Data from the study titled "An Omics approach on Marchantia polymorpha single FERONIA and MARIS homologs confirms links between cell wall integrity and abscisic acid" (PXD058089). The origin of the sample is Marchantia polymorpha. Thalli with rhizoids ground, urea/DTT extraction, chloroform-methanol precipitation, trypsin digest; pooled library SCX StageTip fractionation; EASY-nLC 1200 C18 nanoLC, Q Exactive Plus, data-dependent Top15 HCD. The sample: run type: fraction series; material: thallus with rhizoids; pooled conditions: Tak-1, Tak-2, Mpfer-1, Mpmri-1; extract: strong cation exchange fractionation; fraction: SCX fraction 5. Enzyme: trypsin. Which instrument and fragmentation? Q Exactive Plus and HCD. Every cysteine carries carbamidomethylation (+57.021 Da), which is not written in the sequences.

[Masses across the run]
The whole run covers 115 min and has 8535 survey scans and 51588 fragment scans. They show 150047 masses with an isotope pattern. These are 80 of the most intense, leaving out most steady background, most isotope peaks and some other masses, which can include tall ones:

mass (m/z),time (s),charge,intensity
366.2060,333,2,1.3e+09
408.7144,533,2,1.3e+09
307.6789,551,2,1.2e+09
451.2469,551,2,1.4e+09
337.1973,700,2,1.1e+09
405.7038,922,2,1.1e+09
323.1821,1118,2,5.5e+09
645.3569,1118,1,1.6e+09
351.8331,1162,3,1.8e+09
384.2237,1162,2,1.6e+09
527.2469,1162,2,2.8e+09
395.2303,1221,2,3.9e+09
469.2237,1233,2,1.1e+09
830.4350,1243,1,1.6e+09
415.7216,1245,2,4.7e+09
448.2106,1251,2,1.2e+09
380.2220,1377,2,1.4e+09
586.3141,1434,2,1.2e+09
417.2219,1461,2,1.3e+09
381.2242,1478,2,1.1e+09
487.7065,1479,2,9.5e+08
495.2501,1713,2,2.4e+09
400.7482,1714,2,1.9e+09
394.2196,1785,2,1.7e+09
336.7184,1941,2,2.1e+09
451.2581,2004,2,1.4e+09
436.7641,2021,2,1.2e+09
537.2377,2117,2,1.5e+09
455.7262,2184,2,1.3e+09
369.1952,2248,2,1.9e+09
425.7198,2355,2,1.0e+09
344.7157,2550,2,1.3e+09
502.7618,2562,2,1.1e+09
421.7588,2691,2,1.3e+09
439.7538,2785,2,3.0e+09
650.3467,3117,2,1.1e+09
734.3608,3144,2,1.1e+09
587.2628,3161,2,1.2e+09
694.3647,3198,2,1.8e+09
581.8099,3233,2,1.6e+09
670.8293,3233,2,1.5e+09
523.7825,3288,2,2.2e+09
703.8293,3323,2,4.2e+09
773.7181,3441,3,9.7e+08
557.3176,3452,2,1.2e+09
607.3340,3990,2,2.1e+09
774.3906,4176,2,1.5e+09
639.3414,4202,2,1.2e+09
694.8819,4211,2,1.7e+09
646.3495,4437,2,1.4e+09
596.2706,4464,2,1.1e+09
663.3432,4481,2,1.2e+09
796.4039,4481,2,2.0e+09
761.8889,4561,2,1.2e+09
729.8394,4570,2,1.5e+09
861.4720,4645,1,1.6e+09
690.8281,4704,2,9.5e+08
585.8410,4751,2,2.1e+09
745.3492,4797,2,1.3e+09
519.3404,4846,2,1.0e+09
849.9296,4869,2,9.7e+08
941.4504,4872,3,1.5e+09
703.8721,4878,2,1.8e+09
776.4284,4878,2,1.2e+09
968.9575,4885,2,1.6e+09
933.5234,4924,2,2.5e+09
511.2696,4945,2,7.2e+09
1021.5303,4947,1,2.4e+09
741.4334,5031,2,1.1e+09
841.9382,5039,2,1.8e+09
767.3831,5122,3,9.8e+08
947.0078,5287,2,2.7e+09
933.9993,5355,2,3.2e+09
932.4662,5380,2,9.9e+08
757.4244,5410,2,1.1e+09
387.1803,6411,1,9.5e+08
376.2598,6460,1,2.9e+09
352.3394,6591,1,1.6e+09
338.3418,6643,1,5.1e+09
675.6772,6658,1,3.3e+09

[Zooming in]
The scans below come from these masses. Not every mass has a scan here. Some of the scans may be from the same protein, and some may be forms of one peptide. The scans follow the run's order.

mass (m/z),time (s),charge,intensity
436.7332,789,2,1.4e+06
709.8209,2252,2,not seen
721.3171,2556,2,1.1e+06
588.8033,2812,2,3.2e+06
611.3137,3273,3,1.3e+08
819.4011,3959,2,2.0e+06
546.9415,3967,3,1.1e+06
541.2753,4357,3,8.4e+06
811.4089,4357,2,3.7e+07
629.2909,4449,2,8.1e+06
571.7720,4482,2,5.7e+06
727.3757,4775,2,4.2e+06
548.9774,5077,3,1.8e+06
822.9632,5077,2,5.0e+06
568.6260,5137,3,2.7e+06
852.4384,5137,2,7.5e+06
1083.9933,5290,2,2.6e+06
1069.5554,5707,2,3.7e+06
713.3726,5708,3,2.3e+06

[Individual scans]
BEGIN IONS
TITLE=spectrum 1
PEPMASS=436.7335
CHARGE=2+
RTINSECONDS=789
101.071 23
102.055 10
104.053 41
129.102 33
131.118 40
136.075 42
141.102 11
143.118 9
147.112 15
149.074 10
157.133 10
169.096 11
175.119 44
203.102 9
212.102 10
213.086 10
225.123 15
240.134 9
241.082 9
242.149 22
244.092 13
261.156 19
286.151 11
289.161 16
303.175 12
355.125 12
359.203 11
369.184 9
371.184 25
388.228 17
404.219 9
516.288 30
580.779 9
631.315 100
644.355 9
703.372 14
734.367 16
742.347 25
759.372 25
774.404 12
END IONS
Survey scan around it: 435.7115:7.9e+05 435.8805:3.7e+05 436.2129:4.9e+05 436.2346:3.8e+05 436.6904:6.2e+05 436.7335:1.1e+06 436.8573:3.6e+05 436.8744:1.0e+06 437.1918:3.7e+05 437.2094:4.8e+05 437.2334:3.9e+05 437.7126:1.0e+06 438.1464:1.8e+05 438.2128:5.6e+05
Top hit: LQDQVNR
Confidence in the match: very high
Lower-ranked matches: none
From: WRKY domain-containing protein (Mp_7g06550, A0AAF6BWT1)
Annotated peaks: immonium Q 101.071 | y1 175.119 | b2-NH3 225.123 | b2 242.149 | internal-QD 244.092 | y2 289.161 | y6-H2O^2 371.184 | y3 388.228 | y4 516.288 | y5 631.315 | y6-NH3 742.347 | y6 759.372

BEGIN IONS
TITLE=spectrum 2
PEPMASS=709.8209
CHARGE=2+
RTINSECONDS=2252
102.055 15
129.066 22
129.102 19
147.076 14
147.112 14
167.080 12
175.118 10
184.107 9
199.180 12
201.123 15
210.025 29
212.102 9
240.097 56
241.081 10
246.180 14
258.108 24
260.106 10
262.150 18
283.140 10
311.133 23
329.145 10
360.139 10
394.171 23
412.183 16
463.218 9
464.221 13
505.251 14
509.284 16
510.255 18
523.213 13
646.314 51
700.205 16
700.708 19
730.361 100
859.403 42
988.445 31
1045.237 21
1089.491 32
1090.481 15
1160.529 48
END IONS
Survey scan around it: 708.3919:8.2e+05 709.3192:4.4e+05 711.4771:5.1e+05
Top hit: EQATEEPQGWSR selected as M+1
Confidence in the match: very high
Lower-ranked matches: none
From: DCD domain-containing protein (Mp_1g14410, A0AAF6AQ39)
Annotated peaks: a1 102.055 | y1 175.118 | b2-H2O 240.097 | b2-NH3 241.081 | b2 258.108 | y2 262.150 | internal-PQG 283.140 | b3-H2O 311.133 | b3 329.145 | internal-TEE 360.139 | b4-H2O 412.183 | y4 505.251 | y6 730.361 | y7 859.403 | y8 988.445 | y9 1089.491 | y10 1160.529

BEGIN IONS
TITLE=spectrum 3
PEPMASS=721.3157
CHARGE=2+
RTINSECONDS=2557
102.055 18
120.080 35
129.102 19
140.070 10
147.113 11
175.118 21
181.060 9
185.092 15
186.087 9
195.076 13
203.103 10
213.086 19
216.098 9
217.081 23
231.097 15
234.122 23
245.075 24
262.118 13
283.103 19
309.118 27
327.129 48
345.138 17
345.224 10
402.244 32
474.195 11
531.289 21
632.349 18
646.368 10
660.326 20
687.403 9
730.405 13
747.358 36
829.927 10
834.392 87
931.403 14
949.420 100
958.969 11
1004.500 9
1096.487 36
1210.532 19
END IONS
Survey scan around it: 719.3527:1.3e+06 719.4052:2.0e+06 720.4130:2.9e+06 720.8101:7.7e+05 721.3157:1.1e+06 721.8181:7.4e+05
Top hit: ETNFDSSEEGGLR selected as M+1
Confidence in the match: very high
Lower-ranked matches: none
From: DCD domain-containing protein (Mp_1g14410, A0AAF6AQ39)
Annotated peaks: a1 102.055 | immonium F 120.080 | y1 175.118 | a2 203.103 | b2-H2O 213.086 | internal-TN 216.098 | internal-SE 217.081 | b2 231.097 | internal-NF-CO 234.122 | internal-NF 262.118 | b3-H2O 327.129 | b3 345.138 | y3 345.224 | y4 402.244 | b4-H2O 474.195 | y5 531.289 | y6 660.326 | y7 747.358 | y8 834.392 | y9-H2O 931.403 | y9 949.420 | y10 1096.487 | y11 1210.532

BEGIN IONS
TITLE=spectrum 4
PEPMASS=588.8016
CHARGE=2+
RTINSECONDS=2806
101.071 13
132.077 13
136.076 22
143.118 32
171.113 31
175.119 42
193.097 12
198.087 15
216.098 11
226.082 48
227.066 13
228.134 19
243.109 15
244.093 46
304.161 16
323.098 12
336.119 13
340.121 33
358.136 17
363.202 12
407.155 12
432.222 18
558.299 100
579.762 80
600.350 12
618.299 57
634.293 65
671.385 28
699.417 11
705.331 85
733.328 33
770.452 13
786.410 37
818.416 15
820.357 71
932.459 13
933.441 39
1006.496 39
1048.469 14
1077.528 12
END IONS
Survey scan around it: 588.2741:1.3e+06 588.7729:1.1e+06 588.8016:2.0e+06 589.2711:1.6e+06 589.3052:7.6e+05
Top hit: VAGYDIPANTR
Confidence in the match: very high
Lower-ranked matches: none
From: Cytochrome P450 (Mp_6g15540, A0AAF6BSD6)
Annotated peaks: immonium Y 136.076 | a2 143.118 | b2 171.113 | y1 175.119 | b3 228.134 | internal-GYD 336.119 | internal-AGYD 407.155 | y5 558.299 | y6 671.385 | y7 786.410 | y9 1006.496 | y10 1077.528
Likely interfering peptide: QDLSDWQER, charge 2, m/z 588.77; its peaks: b2 244.093 | y2 304.161 | y3 432.222 | y4 618.299 | y5 733.328 | y6 820.357 | y7 933.441 | y8 1048.469

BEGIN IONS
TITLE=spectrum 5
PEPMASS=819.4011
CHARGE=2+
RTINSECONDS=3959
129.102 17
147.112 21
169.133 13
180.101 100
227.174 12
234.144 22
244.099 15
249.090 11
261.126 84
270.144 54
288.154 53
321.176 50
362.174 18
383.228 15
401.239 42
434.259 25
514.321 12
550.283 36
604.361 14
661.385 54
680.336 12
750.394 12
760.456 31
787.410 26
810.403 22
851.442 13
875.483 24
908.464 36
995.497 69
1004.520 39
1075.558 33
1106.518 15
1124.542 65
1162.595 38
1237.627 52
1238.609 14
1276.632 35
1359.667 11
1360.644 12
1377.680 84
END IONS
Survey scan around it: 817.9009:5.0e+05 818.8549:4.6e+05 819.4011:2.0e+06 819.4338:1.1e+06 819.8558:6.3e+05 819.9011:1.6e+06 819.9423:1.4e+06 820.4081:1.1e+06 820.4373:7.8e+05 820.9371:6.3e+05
Top hit: IM[Oxidation]TNSAEDVGGLISSK
Confidence in the match: high
Lower-ranked matches: none
From: PCI domain-containing protein (AXG93_620s1090, A0A176VSE1)
Annotated peaks: y1-H2O 129.102 | y1 147.112 | internal-LI 227.174 | y2 234.144 | internal-M[Oxidation]T 249.090 | b2 261.126 | y3 321.176 | b3 362.174 | y4 434.259 | y6 604.361 | y7 661.385 | y14-H2O^2 680.336 | y8 760.456 | precursor-H2O^2 810.403 | y9 875.483 | y10 1004.520 | y11 1075.558 | y12 1162.595 | y13 1276.632 | y14-H2O 1359.667 | y14-NH3 1360.644 | y14 1377.680
Likely interfering peptide: SSLLLESGTTVGSATSK, charge 2, m/z 819.43; its peaks: b3 288.154 | b4 401.239 | b5 514.321 | y6 550.283 | y8 750.394 | y9 851.442 | y10 908.464 | y11 995.497 | y12 1124.542 | y13 1237.627

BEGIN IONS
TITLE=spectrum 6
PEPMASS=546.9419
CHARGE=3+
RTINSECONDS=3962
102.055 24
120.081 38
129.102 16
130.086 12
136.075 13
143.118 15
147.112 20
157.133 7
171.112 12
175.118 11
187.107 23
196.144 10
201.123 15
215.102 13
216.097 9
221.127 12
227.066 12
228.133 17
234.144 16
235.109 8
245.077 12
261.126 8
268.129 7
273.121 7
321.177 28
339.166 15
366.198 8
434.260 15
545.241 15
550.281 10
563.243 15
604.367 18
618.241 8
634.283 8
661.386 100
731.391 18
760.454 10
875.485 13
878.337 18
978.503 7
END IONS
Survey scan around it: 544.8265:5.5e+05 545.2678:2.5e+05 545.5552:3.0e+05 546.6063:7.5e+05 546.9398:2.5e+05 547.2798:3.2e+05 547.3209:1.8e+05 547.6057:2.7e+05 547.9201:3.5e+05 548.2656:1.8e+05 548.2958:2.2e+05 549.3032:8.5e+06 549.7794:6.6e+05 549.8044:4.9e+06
Top hit: IM[Oxidation]TNSAEDVGGLISSK selected as M+1
Confidence in the match: very high
Lower-ranked matches: none
From: PCI domain-containing protein (AXG93_620s1090, A0A176VSE1)
Annotated peaks: immonium E 102.055 | y1-H2O 129.102 | y1-NH3 130.086 | internal-GL-CO 143.118 | y1 147.112 | internal-GL 171.112 | internal-DV-CO 187.107 | internal-IS 201.123 | internal-DV 215.102 | internal-TN 216.097 | internal-ED-H2O 227.066 | internal-GGL 228.133 | y2 234.144 | internal-ED 245.077 | b2 261.126 | internal-NSA 273.121 | y3 321.177 | y4 434.260 | b5-H2O 545.241 | b5 563.243 | y6 604.367 | b6 634.283 | y7 661.386 | y8 760.454 | y9 875.485

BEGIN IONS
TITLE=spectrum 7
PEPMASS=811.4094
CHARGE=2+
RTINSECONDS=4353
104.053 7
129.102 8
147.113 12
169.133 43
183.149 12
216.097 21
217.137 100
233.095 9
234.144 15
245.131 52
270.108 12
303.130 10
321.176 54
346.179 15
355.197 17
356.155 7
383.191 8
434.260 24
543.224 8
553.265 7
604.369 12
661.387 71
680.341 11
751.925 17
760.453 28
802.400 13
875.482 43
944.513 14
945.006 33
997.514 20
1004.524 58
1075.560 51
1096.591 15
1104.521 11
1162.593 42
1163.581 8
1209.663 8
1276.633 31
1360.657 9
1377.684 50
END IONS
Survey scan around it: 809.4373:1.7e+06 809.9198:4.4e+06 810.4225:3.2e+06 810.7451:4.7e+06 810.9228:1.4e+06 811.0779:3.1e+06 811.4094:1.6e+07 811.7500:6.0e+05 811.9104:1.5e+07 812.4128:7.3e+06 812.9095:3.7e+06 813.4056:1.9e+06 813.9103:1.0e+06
Compared with scan 5, the neutral mass is about 15.98 Da lighter. The peaks in common include scan 5's y7, y8, y9, y10, y11, y12, y13 and y14.
Top hit: IMTNSAEDVGGLISSK
Confidence in the match: very high
Lower-ranked matches: none
From: PCI domain-containing protein (AXG93_620s1090, A0A176VSE1)
Annotated peaks: immonium M 104.053 | y1-H2O 129.102 | y1 147.113 | internal-TN 216.097 | a2 217.137 | internal-MT 233.095 | y2 234.144 | b2 245.131 | internal-TNS 303.130 | y3 321.176 | b3 346.179 | y4 434.260 | y6 604.369 | y7 661.387 | y14-H2O^2 680.341 | y8 760.453 | precursor-H2O^2 802.400 | y9 875.482 | y10 1004.524 | y11 1075.560 | y12 1162.593 | y13 1276.633 | y14-NH3 1360.657 | y14 1377.684

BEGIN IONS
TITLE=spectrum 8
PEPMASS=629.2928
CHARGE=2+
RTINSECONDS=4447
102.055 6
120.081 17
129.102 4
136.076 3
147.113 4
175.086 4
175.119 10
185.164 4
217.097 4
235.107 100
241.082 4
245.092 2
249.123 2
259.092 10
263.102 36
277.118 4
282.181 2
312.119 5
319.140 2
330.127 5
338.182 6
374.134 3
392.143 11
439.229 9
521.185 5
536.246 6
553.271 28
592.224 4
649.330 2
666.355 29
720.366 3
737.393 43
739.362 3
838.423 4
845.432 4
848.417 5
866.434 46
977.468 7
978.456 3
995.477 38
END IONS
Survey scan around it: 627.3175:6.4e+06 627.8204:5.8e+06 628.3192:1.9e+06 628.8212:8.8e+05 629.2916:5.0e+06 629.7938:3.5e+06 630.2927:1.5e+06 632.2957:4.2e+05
Top hit: DFEEALNTYR
Confidence in the match: very high
Lower-ranked matches: none
From: PCI domain-containing protein (AXG93_620s1090, A0A176VSE1)
Annotated peaks: immonium E 102.055 | immonium F 120.081 | immonium Y 136.076 | y1 175.119 | a2 235.107 | internal-EE-H2O 241.082 | b2-H2O 245.092 | internal-FE-CO 249.123 | internal-EE 259.092 | b2 263.102 | internal-FE 277.118 | internal-EEA-H2O 312.119 | internal-EEA 330.127 | y2 338.182 | b3-H2O 374.134 | b3 392.143 | y3 439.229 | b4 521.185 | y4-NH3 536.246 | y4 553.271 | b5 592.224 | y5-NH3 649.330 | y5 666.355 | y6-NH3 720.366 | y6 737.393 | y7-H2O 848.417 | y7 866.434 | y8-H2O 977.468 | y8-NH3 978.456 | y8 995.477

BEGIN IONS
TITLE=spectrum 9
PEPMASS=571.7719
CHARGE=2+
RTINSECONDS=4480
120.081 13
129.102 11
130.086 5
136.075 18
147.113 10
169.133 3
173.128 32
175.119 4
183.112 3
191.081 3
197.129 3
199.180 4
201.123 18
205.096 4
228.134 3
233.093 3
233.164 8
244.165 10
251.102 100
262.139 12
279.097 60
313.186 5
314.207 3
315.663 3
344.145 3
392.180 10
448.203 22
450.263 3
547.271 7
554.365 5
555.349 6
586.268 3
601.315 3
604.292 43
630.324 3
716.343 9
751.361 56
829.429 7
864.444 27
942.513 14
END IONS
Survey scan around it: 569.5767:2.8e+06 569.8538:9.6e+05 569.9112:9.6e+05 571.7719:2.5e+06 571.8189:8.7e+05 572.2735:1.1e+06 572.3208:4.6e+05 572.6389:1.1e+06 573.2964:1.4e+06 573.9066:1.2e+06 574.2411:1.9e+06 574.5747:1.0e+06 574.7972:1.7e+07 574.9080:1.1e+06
Top hit: DYLFGVGEDK
Confidence in the match: very high
Lower-ranked matches: none
From: Tubulin--tyrosine ligase-like protein 12 SET-like domain-containing protein (Mp_1g03070, A0AAF6AKY6)
Annotated peaks: immonium F 120.081 | y1-H2O 129.102 | y1-NH3 130.086 | immonium Y 136.075 | y1 147.113 | internal-FG 205.096 | a2 251.102 | y2 262.139 | b2 279.097 | b3 392.180 | y4 448.203 | y5 547.271 | y6 604.292 | y7 751.361 | y8 864.444

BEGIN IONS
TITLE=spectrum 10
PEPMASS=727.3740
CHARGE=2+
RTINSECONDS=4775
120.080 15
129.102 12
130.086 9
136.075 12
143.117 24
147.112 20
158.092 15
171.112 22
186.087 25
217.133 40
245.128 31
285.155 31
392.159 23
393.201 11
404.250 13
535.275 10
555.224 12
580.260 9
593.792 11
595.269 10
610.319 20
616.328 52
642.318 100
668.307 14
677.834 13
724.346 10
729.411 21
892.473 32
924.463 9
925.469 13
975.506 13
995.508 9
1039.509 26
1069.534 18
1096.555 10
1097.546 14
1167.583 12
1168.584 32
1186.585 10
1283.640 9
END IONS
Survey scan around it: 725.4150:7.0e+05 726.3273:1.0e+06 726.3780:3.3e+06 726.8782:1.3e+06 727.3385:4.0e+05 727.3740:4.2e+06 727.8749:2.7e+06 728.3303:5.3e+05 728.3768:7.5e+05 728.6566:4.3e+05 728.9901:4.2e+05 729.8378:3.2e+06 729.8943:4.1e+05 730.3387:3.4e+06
Top hit: VAPFM[Oxidation]YLPDGTVK
Confidence in the match: very high
Lower-ranked matches: none
From: Tubulin--tyrosine ligase-like protein 12 SET-like domain-containing protein (Mp_1g03070, A0AAF6AKY6)
Annotated peaks: immonium F 120.080 | y1-H2O 129.102 | y1-NH3 130.086 | immonium Y 136.075 | a2 143.117 | y1 147.112 | b2 171.112 | internal-PF-CO 217.133 | internal-PF 245.128 | y4 404.250 | internal-PFM[Oxidation]Y 555.224 | y10^2 593.792 | y11-CH4SO^2 610.319 | y6 616.328 | y11^2 642.318 | internal-PFM[Oxidation]YL 668.307 | y12^2 677.834 | y7 729.411 | y8 892.473 | y9-CH4SO 975.506 | y9 1039.509 | y10 1186.585 | y11 1283.640

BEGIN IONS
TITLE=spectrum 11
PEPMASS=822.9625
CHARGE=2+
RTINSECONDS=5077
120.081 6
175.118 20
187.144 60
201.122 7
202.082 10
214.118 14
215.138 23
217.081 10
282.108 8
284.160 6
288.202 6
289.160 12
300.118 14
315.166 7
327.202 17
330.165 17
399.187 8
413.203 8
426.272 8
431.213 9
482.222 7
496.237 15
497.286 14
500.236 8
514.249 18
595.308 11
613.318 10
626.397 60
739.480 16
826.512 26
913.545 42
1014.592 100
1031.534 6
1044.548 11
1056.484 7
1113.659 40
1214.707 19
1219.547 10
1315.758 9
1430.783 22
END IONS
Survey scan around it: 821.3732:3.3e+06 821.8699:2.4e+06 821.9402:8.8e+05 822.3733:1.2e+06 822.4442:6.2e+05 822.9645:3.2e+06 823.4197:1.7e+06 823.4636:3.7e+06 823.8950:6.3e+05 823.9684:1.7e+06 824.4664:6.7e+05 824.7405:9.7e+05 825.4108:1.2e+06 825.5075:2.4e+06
Top hit: TIDTTVTSSLPQLIR
Confidence in the match: very high
Lower-ranked matches: none
From: Tubulin--tyrosine ligase-like protein 12 SET-like domain-containing protein (Mp_1g03070, A0AAF6AKY6)
Annotated peaks: y1 175.118 | a2 187.144 | internal-TV 201.122 | b2 215.138 | internal-DT 217.081 | y2 288.202 | b3 330.165 | b4-H2O 413.203 | b4 431.213 | b5-H2O 514.249 | b6-H2O 613.318 | y5 626.397 | y6 739.480 | y7 826.512 | y8 913.545 | y9 1014.592 | y10 1113.659 | y11 1214.707 | y12 1315.758 | y13 1430.783

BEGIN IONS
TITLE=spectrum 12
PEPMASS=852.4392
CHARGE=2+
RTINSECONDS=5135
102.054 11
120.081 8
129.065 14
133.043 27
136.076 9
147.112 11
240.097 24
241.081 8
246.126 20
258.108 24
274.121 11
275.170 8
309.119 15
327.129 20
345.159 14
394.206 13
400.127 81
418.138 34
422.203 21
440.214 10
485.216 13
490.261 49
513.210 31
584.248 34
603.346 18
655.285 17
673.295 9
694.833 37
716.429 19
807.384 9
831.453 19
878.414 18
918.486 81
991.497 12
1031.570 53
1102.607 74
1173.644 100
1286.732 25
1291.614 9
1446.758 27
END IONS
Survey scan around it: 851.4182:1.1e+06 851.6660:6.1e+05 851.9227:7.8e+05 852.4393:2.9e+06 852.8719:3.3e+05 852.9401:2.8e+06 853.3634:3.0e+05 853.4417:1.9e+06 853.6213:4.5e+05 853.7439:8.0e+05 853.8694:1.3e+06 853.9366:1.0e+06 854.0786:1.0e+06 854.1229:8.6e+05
Top hit: EQCIAALSDLLSQQK
Confidence in the match: very high
Lower-ranked matches: none
From: PCI domain-containing protein (AXG93_620s1090, A0A176VSE1)
Annotated peaks: a1 102.054 | immonium C(cam) 133.043 | y1 147.112 | b2-H2O 240.097 | b2-NH3 241.081 | internal-CI-CO 246.126 | b2 258.108 | internal-CI 274.121 | y2 275.170 | internal-CIA 345.159 | b3-H2O 400.127 | b3 418.138 | y4 490.261 | b4-H2O 513.210 | b5-H2O 584.248 | y5 603.346 | b6-H2O 655.285 | b6 673.295 | y6 716.429 | y7 831.453 | y8 918.486 | y9 1031.570 | y10 1102.607 | y11 1173.644 | y12 1286.732 | y13 1446.758

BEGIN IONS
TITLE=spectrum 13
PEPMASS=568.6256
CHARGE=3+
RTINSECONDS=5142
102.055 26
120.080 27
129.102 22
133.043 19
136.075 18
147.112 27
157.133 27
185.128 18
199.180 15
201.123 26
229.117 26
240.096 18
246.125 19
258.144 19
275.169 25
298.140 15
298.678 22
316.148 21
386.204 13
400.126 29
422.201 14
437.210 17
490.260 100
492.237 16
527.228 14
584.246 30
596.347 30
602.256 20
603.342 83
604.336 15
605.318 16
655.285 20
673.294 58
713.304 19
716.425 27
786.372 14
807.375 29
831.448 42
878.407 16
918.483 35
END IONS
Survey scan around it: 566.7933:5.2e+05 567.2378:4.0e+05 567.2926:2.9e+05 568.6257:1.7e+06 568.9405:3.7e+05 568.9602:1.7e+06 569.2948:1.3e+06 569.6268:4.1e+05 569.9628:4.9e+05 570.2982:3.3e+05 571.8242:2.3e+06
The same neutral mass as scan 12, in a different charge state and at about the same time. Shared peaks include that scan's b6, y1, y2, y4, y5, y6, y7 and y8.
Top hit: EQCIAALSDLLSQQK
Confidence in the match: very high
Lower-ranked matches: none
From: PCI domain-containing protein (AXG93_620s1090, A0A176VSE1)
Annotated peaks: a1 102.055 | y1-H2O 129.102 | immonium C(cam) 133.043 | y1 147.112 | internal-IA-CO 157.133 | internal-IA 185.128 | internal-LS 201.123 | internal-DL 229.117 | b2-H2O 240.096 | y2-NH3 258.144 | y2 275.169 | internal-LSD-H2O 298.140 | internal-LSD 316.148 | y3-NH3 386.204 | b3-H2O 400.126 | y4 490.260 | b5-H2O 584.246 | b5 602.256 | y5 603.342 | b6-H2O 655.285 | b6 673.294 | y6 716.425 | b7 786.372 | y7 831.448 | y8 918.483

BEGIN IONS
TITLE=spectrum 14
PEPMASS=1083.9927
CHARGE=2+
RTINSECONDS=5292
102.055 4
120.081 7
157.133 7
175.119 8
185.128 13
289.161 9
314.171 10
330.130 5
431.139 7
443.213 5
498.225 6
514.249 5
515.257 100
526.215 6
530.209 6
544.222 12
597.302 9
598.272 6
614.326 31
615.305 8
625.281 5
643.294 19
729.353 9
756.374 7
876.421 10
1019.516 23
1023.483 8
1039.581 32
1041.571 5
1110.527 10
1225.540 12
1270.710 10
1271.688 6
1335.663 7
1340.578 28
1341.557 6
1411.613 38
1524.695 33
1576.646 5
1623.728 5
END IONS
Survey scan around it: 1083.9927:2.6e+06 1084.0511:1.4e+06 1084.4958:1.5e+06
Top hit: LAEDDVLADDSFFDVPENR
Confidence in the match: very high
Lower-ranked matches: none
From: DCD domain-containing protein (Mp_1g14410, A0AAF6AQ39)
Annotated peaks: immonium E 102.055 | immonium F 120.081 | a2 157.133 | y1 175.119 | b2 185.128 | y2 289.161 | b3 314.171 | internal-DDV 330.130 | internal-AEDD 431.139 | internal-DDVL 443.213 | y4-NH3 498.225 | y4 515.257 | b5-H2O 526.215 | b5 544.222 | y5-NH3 597.302 | y5 614.326 | b6-H2O 625.281 | b6 643.294 | y6 729.353 | b7 756.374 | y7 876.421 | y8 1023.483 | y9 1110.527 | y10 1225.540 | y11 1340.578 | y12 1411.613 | y13 1524.695

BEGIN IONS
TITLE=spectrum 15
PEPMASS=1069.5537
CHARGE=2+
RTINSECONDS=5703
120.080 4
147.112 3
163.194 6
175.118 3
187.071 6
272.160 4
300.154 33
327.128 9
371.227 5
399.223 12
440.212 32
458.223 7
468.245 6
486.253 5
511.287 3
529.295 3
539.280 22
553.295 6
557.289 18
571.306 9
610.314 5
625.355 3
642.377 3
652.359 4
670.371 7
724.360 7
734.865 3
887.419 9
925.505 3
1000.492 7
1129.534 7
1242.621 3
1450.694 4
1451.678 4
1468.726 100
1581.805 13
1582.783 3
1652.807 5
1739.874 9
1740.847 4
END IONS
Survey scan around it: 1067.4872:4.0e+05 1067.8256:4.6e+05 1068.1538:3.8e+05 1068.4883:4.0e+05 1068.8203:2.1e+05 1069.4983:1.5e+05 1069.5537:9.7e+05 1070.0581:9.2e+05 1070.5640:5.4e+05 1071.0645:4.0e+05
Top hit: DALVSALPELELYNSQFTK
Confidence in the match: very high
Lower-ranked matches: none
From: Tubulin--tyrosine ligase-like protein 12 SET-like domain-containing protein (Mp_1g03070, A0AAF6AKY6)
Annotated peaks: immonium F 120.080 | y1 147.112 | b2 187.071 | a3 272.160 | b3 300.154 | a4 371.227 | b4 399.223 | b5-H2O 468.245 | b5 486.253 | a6 529.295 | b6-H2O 539.280 | b6 557.289 | y5 610.314 | a7 642.377 | b7-H2O 652.359 | b7 670.371 | y6 724.360 | y12^2 734.865 | y7 887.419 | y8 1000.492 | y9 1129.534 | y10 1242.621 | y12-H2O 1450.694 | y12-NH3 1451.678 | y12 1468.726 | y13 1581.805 | y15 1739.874

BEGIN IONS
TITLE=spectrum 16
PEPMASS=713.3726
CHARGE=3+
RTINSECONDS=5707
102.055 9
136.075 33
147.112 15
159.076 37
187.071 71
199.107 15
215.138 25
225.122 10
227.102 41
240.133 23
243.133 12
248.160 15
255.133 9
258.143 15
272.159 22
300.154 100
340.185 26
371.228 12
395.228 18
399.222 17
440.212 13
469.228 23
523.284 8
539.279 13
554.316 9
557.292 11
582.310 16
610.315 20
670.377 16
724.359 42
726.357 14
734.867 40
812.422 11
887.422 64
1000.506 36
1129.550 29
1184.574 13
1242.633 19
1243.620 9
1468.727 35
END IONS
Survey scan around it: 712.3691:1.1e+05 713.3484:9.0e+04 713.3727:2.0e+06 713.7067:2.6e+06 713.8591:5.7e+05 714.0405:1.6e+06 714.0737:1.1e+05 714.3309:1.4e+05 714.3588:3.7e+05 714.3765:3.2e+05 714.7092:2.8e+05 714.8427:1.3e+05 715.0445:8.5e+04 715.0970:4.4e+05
Same neutral mass as scan 15, in a different charge state and at about the same time. Shared peaks include that scan's y5, y6, y7, y8, y9, y10, y12 and y12^2.
Top hit: DALVSALPELELYNSQFTK
Confidence in the match: very high
Lower-ranked matches: none
From: Tubulin--tyrosine ligase-like protein 12 SET-like domain-containing protein (Mp_1g03070, A0AAF6AKY6)
Annotated peaks: immonium E 102.055 | immonium Y 136.075 | y1 147.112 | a2 159.076 | b2 187.071 | internal-PE-CO 199.107 | internal-EL-CO 215.138 | internal-EL-H2O 225.122 | internal-PE 227.102 | internal-VSA-H2O 240.133 | internal-EL 243.133 | y2 248.160 | internal-VSA 258.143 | a3 272.159 | b3 300.154 | internal-LPE 340.185 | a4 371.228 | y3 395.228 | b4 399.222 | internal-PELE 469.228 | y4 523.284 | b6-H2O 539.279 | b6 557.292 | internal-PELEL 582.310 | y5 610.315 | b7 670.377 | y6 724.359 | y12-NH3^2 726.357 | y12^2 734.867 | y7 887.422 | y8 1000.506 | y9 1129.550 | y10 1242.633 | y12 1468.727

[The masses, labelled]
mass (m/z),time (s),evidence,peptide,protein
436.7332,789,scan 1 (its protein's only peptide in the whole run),LQDQVNR,WRKY domain-containing protein (A0AAF6BWT1) (rests on one peptide)
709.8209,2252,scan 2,EQATEEPQGWSR selected as M+1,DCD domain-containing protein (A0AAF6AQ39)
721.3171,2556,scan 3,ETNFDSSEEGGLR selected as M+1,DCD domain-containing protein (A0AAF6AQ39)
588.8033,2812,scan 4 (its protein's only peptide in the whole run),VAGYDIPANTR,Cytochrome P450 (A0AAF6BSD6) (rests on one peptide)
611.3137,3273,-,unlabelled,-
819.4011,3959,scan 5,IM[Oxidation]TNSAEDVGGLISSK,PCI domain-containing protein (A0A176VSE1)
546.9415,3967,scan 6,IM[Oxidation]TNSAEDVGGLISSK selected as M+1,PCI domain-containing protein (A0A176VSE1)
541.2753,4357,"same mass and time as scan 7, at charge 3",IMTNSAEDVGGLISSK,PCI domain-containing protein (A0A176VSE1)
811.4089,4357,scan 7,IMTNSAEDVGGLISSK,PCI domain-containing protein (A0A176VSE1)
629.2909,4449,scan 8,DFEEALNTYR,PCI domain-containing protein (A0A176VSE1)
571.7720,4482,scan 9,DYLFGVGEDK,Tubulin--tyrosine ligase-like protein 12 SET-like domain-containing protein (A0AAF6AKY6)
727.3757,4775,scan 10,VAPFM[Oxidation]YLPDGTVK,Tubulin--tyrosine ligase-like protein 12 SET-like domain-containing protein (A0AAF6AKY6)
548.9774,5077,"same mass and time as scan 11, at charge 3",TIDTTVTSSLPQLIR,Tubulin--tyrosine ligase-like protein 12 SET-like domain-containing protein (A0AAF6AKY6)
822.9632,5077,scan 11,TIDTTVTSSLPQLIR,Tubulin--tyrosine ligase-like protein 12 SET-like domain-containing protein (A0AAF6AKY6)
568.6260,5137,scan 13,EQCIAALSDLLSQQK,PCI domain-containing protein (A0A176VSE1)
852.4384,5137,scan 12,EQCIAALSDLLSQQK,PCI domain-containing protein (A0A176VSE1)
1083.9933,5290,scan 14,LAEDDVLADDSFFDVPENR,DCD domain-containing protein (A0AAF6AQ39)
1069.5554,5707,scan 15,DALVSALPELELYNSQFTK,Tubulin--tyrosine ligase-like protein 12 SET-like domain-containing protein (A0AAF6AKY6)
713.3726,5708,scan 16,DALVSALPELELYNSQFTK,Tubulin--tyrosine ligase-like protein 12 SET-like domain-containing protein (A0AAF6AKY6)

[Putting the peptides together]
- Scans 2, 3 and 14: 3 peptides of DCD domain-containing protein (Mp_1g14410, A0AAF6AQ39). These scans cover residues 726-738 and 826-856 of its 991 residues.
- Scans 5, 6, 7, 8, 12 and 13: 3 peptides of PCI domain-containing protein (AXG93_620s1090, A0A176VSE1). These scans cover residues 177-191, 388-403 and 430-439 of its 552 residues.
- Scans 9, 10, 11, 15 and 16: 4 peptides of Tubulin--tyrosine ligase-like protein 12 SET-like domain-containing protein (Mp_1g03070, A0AAF6AKY6). These scans cover residues 216-234, 429-441, 464-473 and 649-663 of its 860 residues.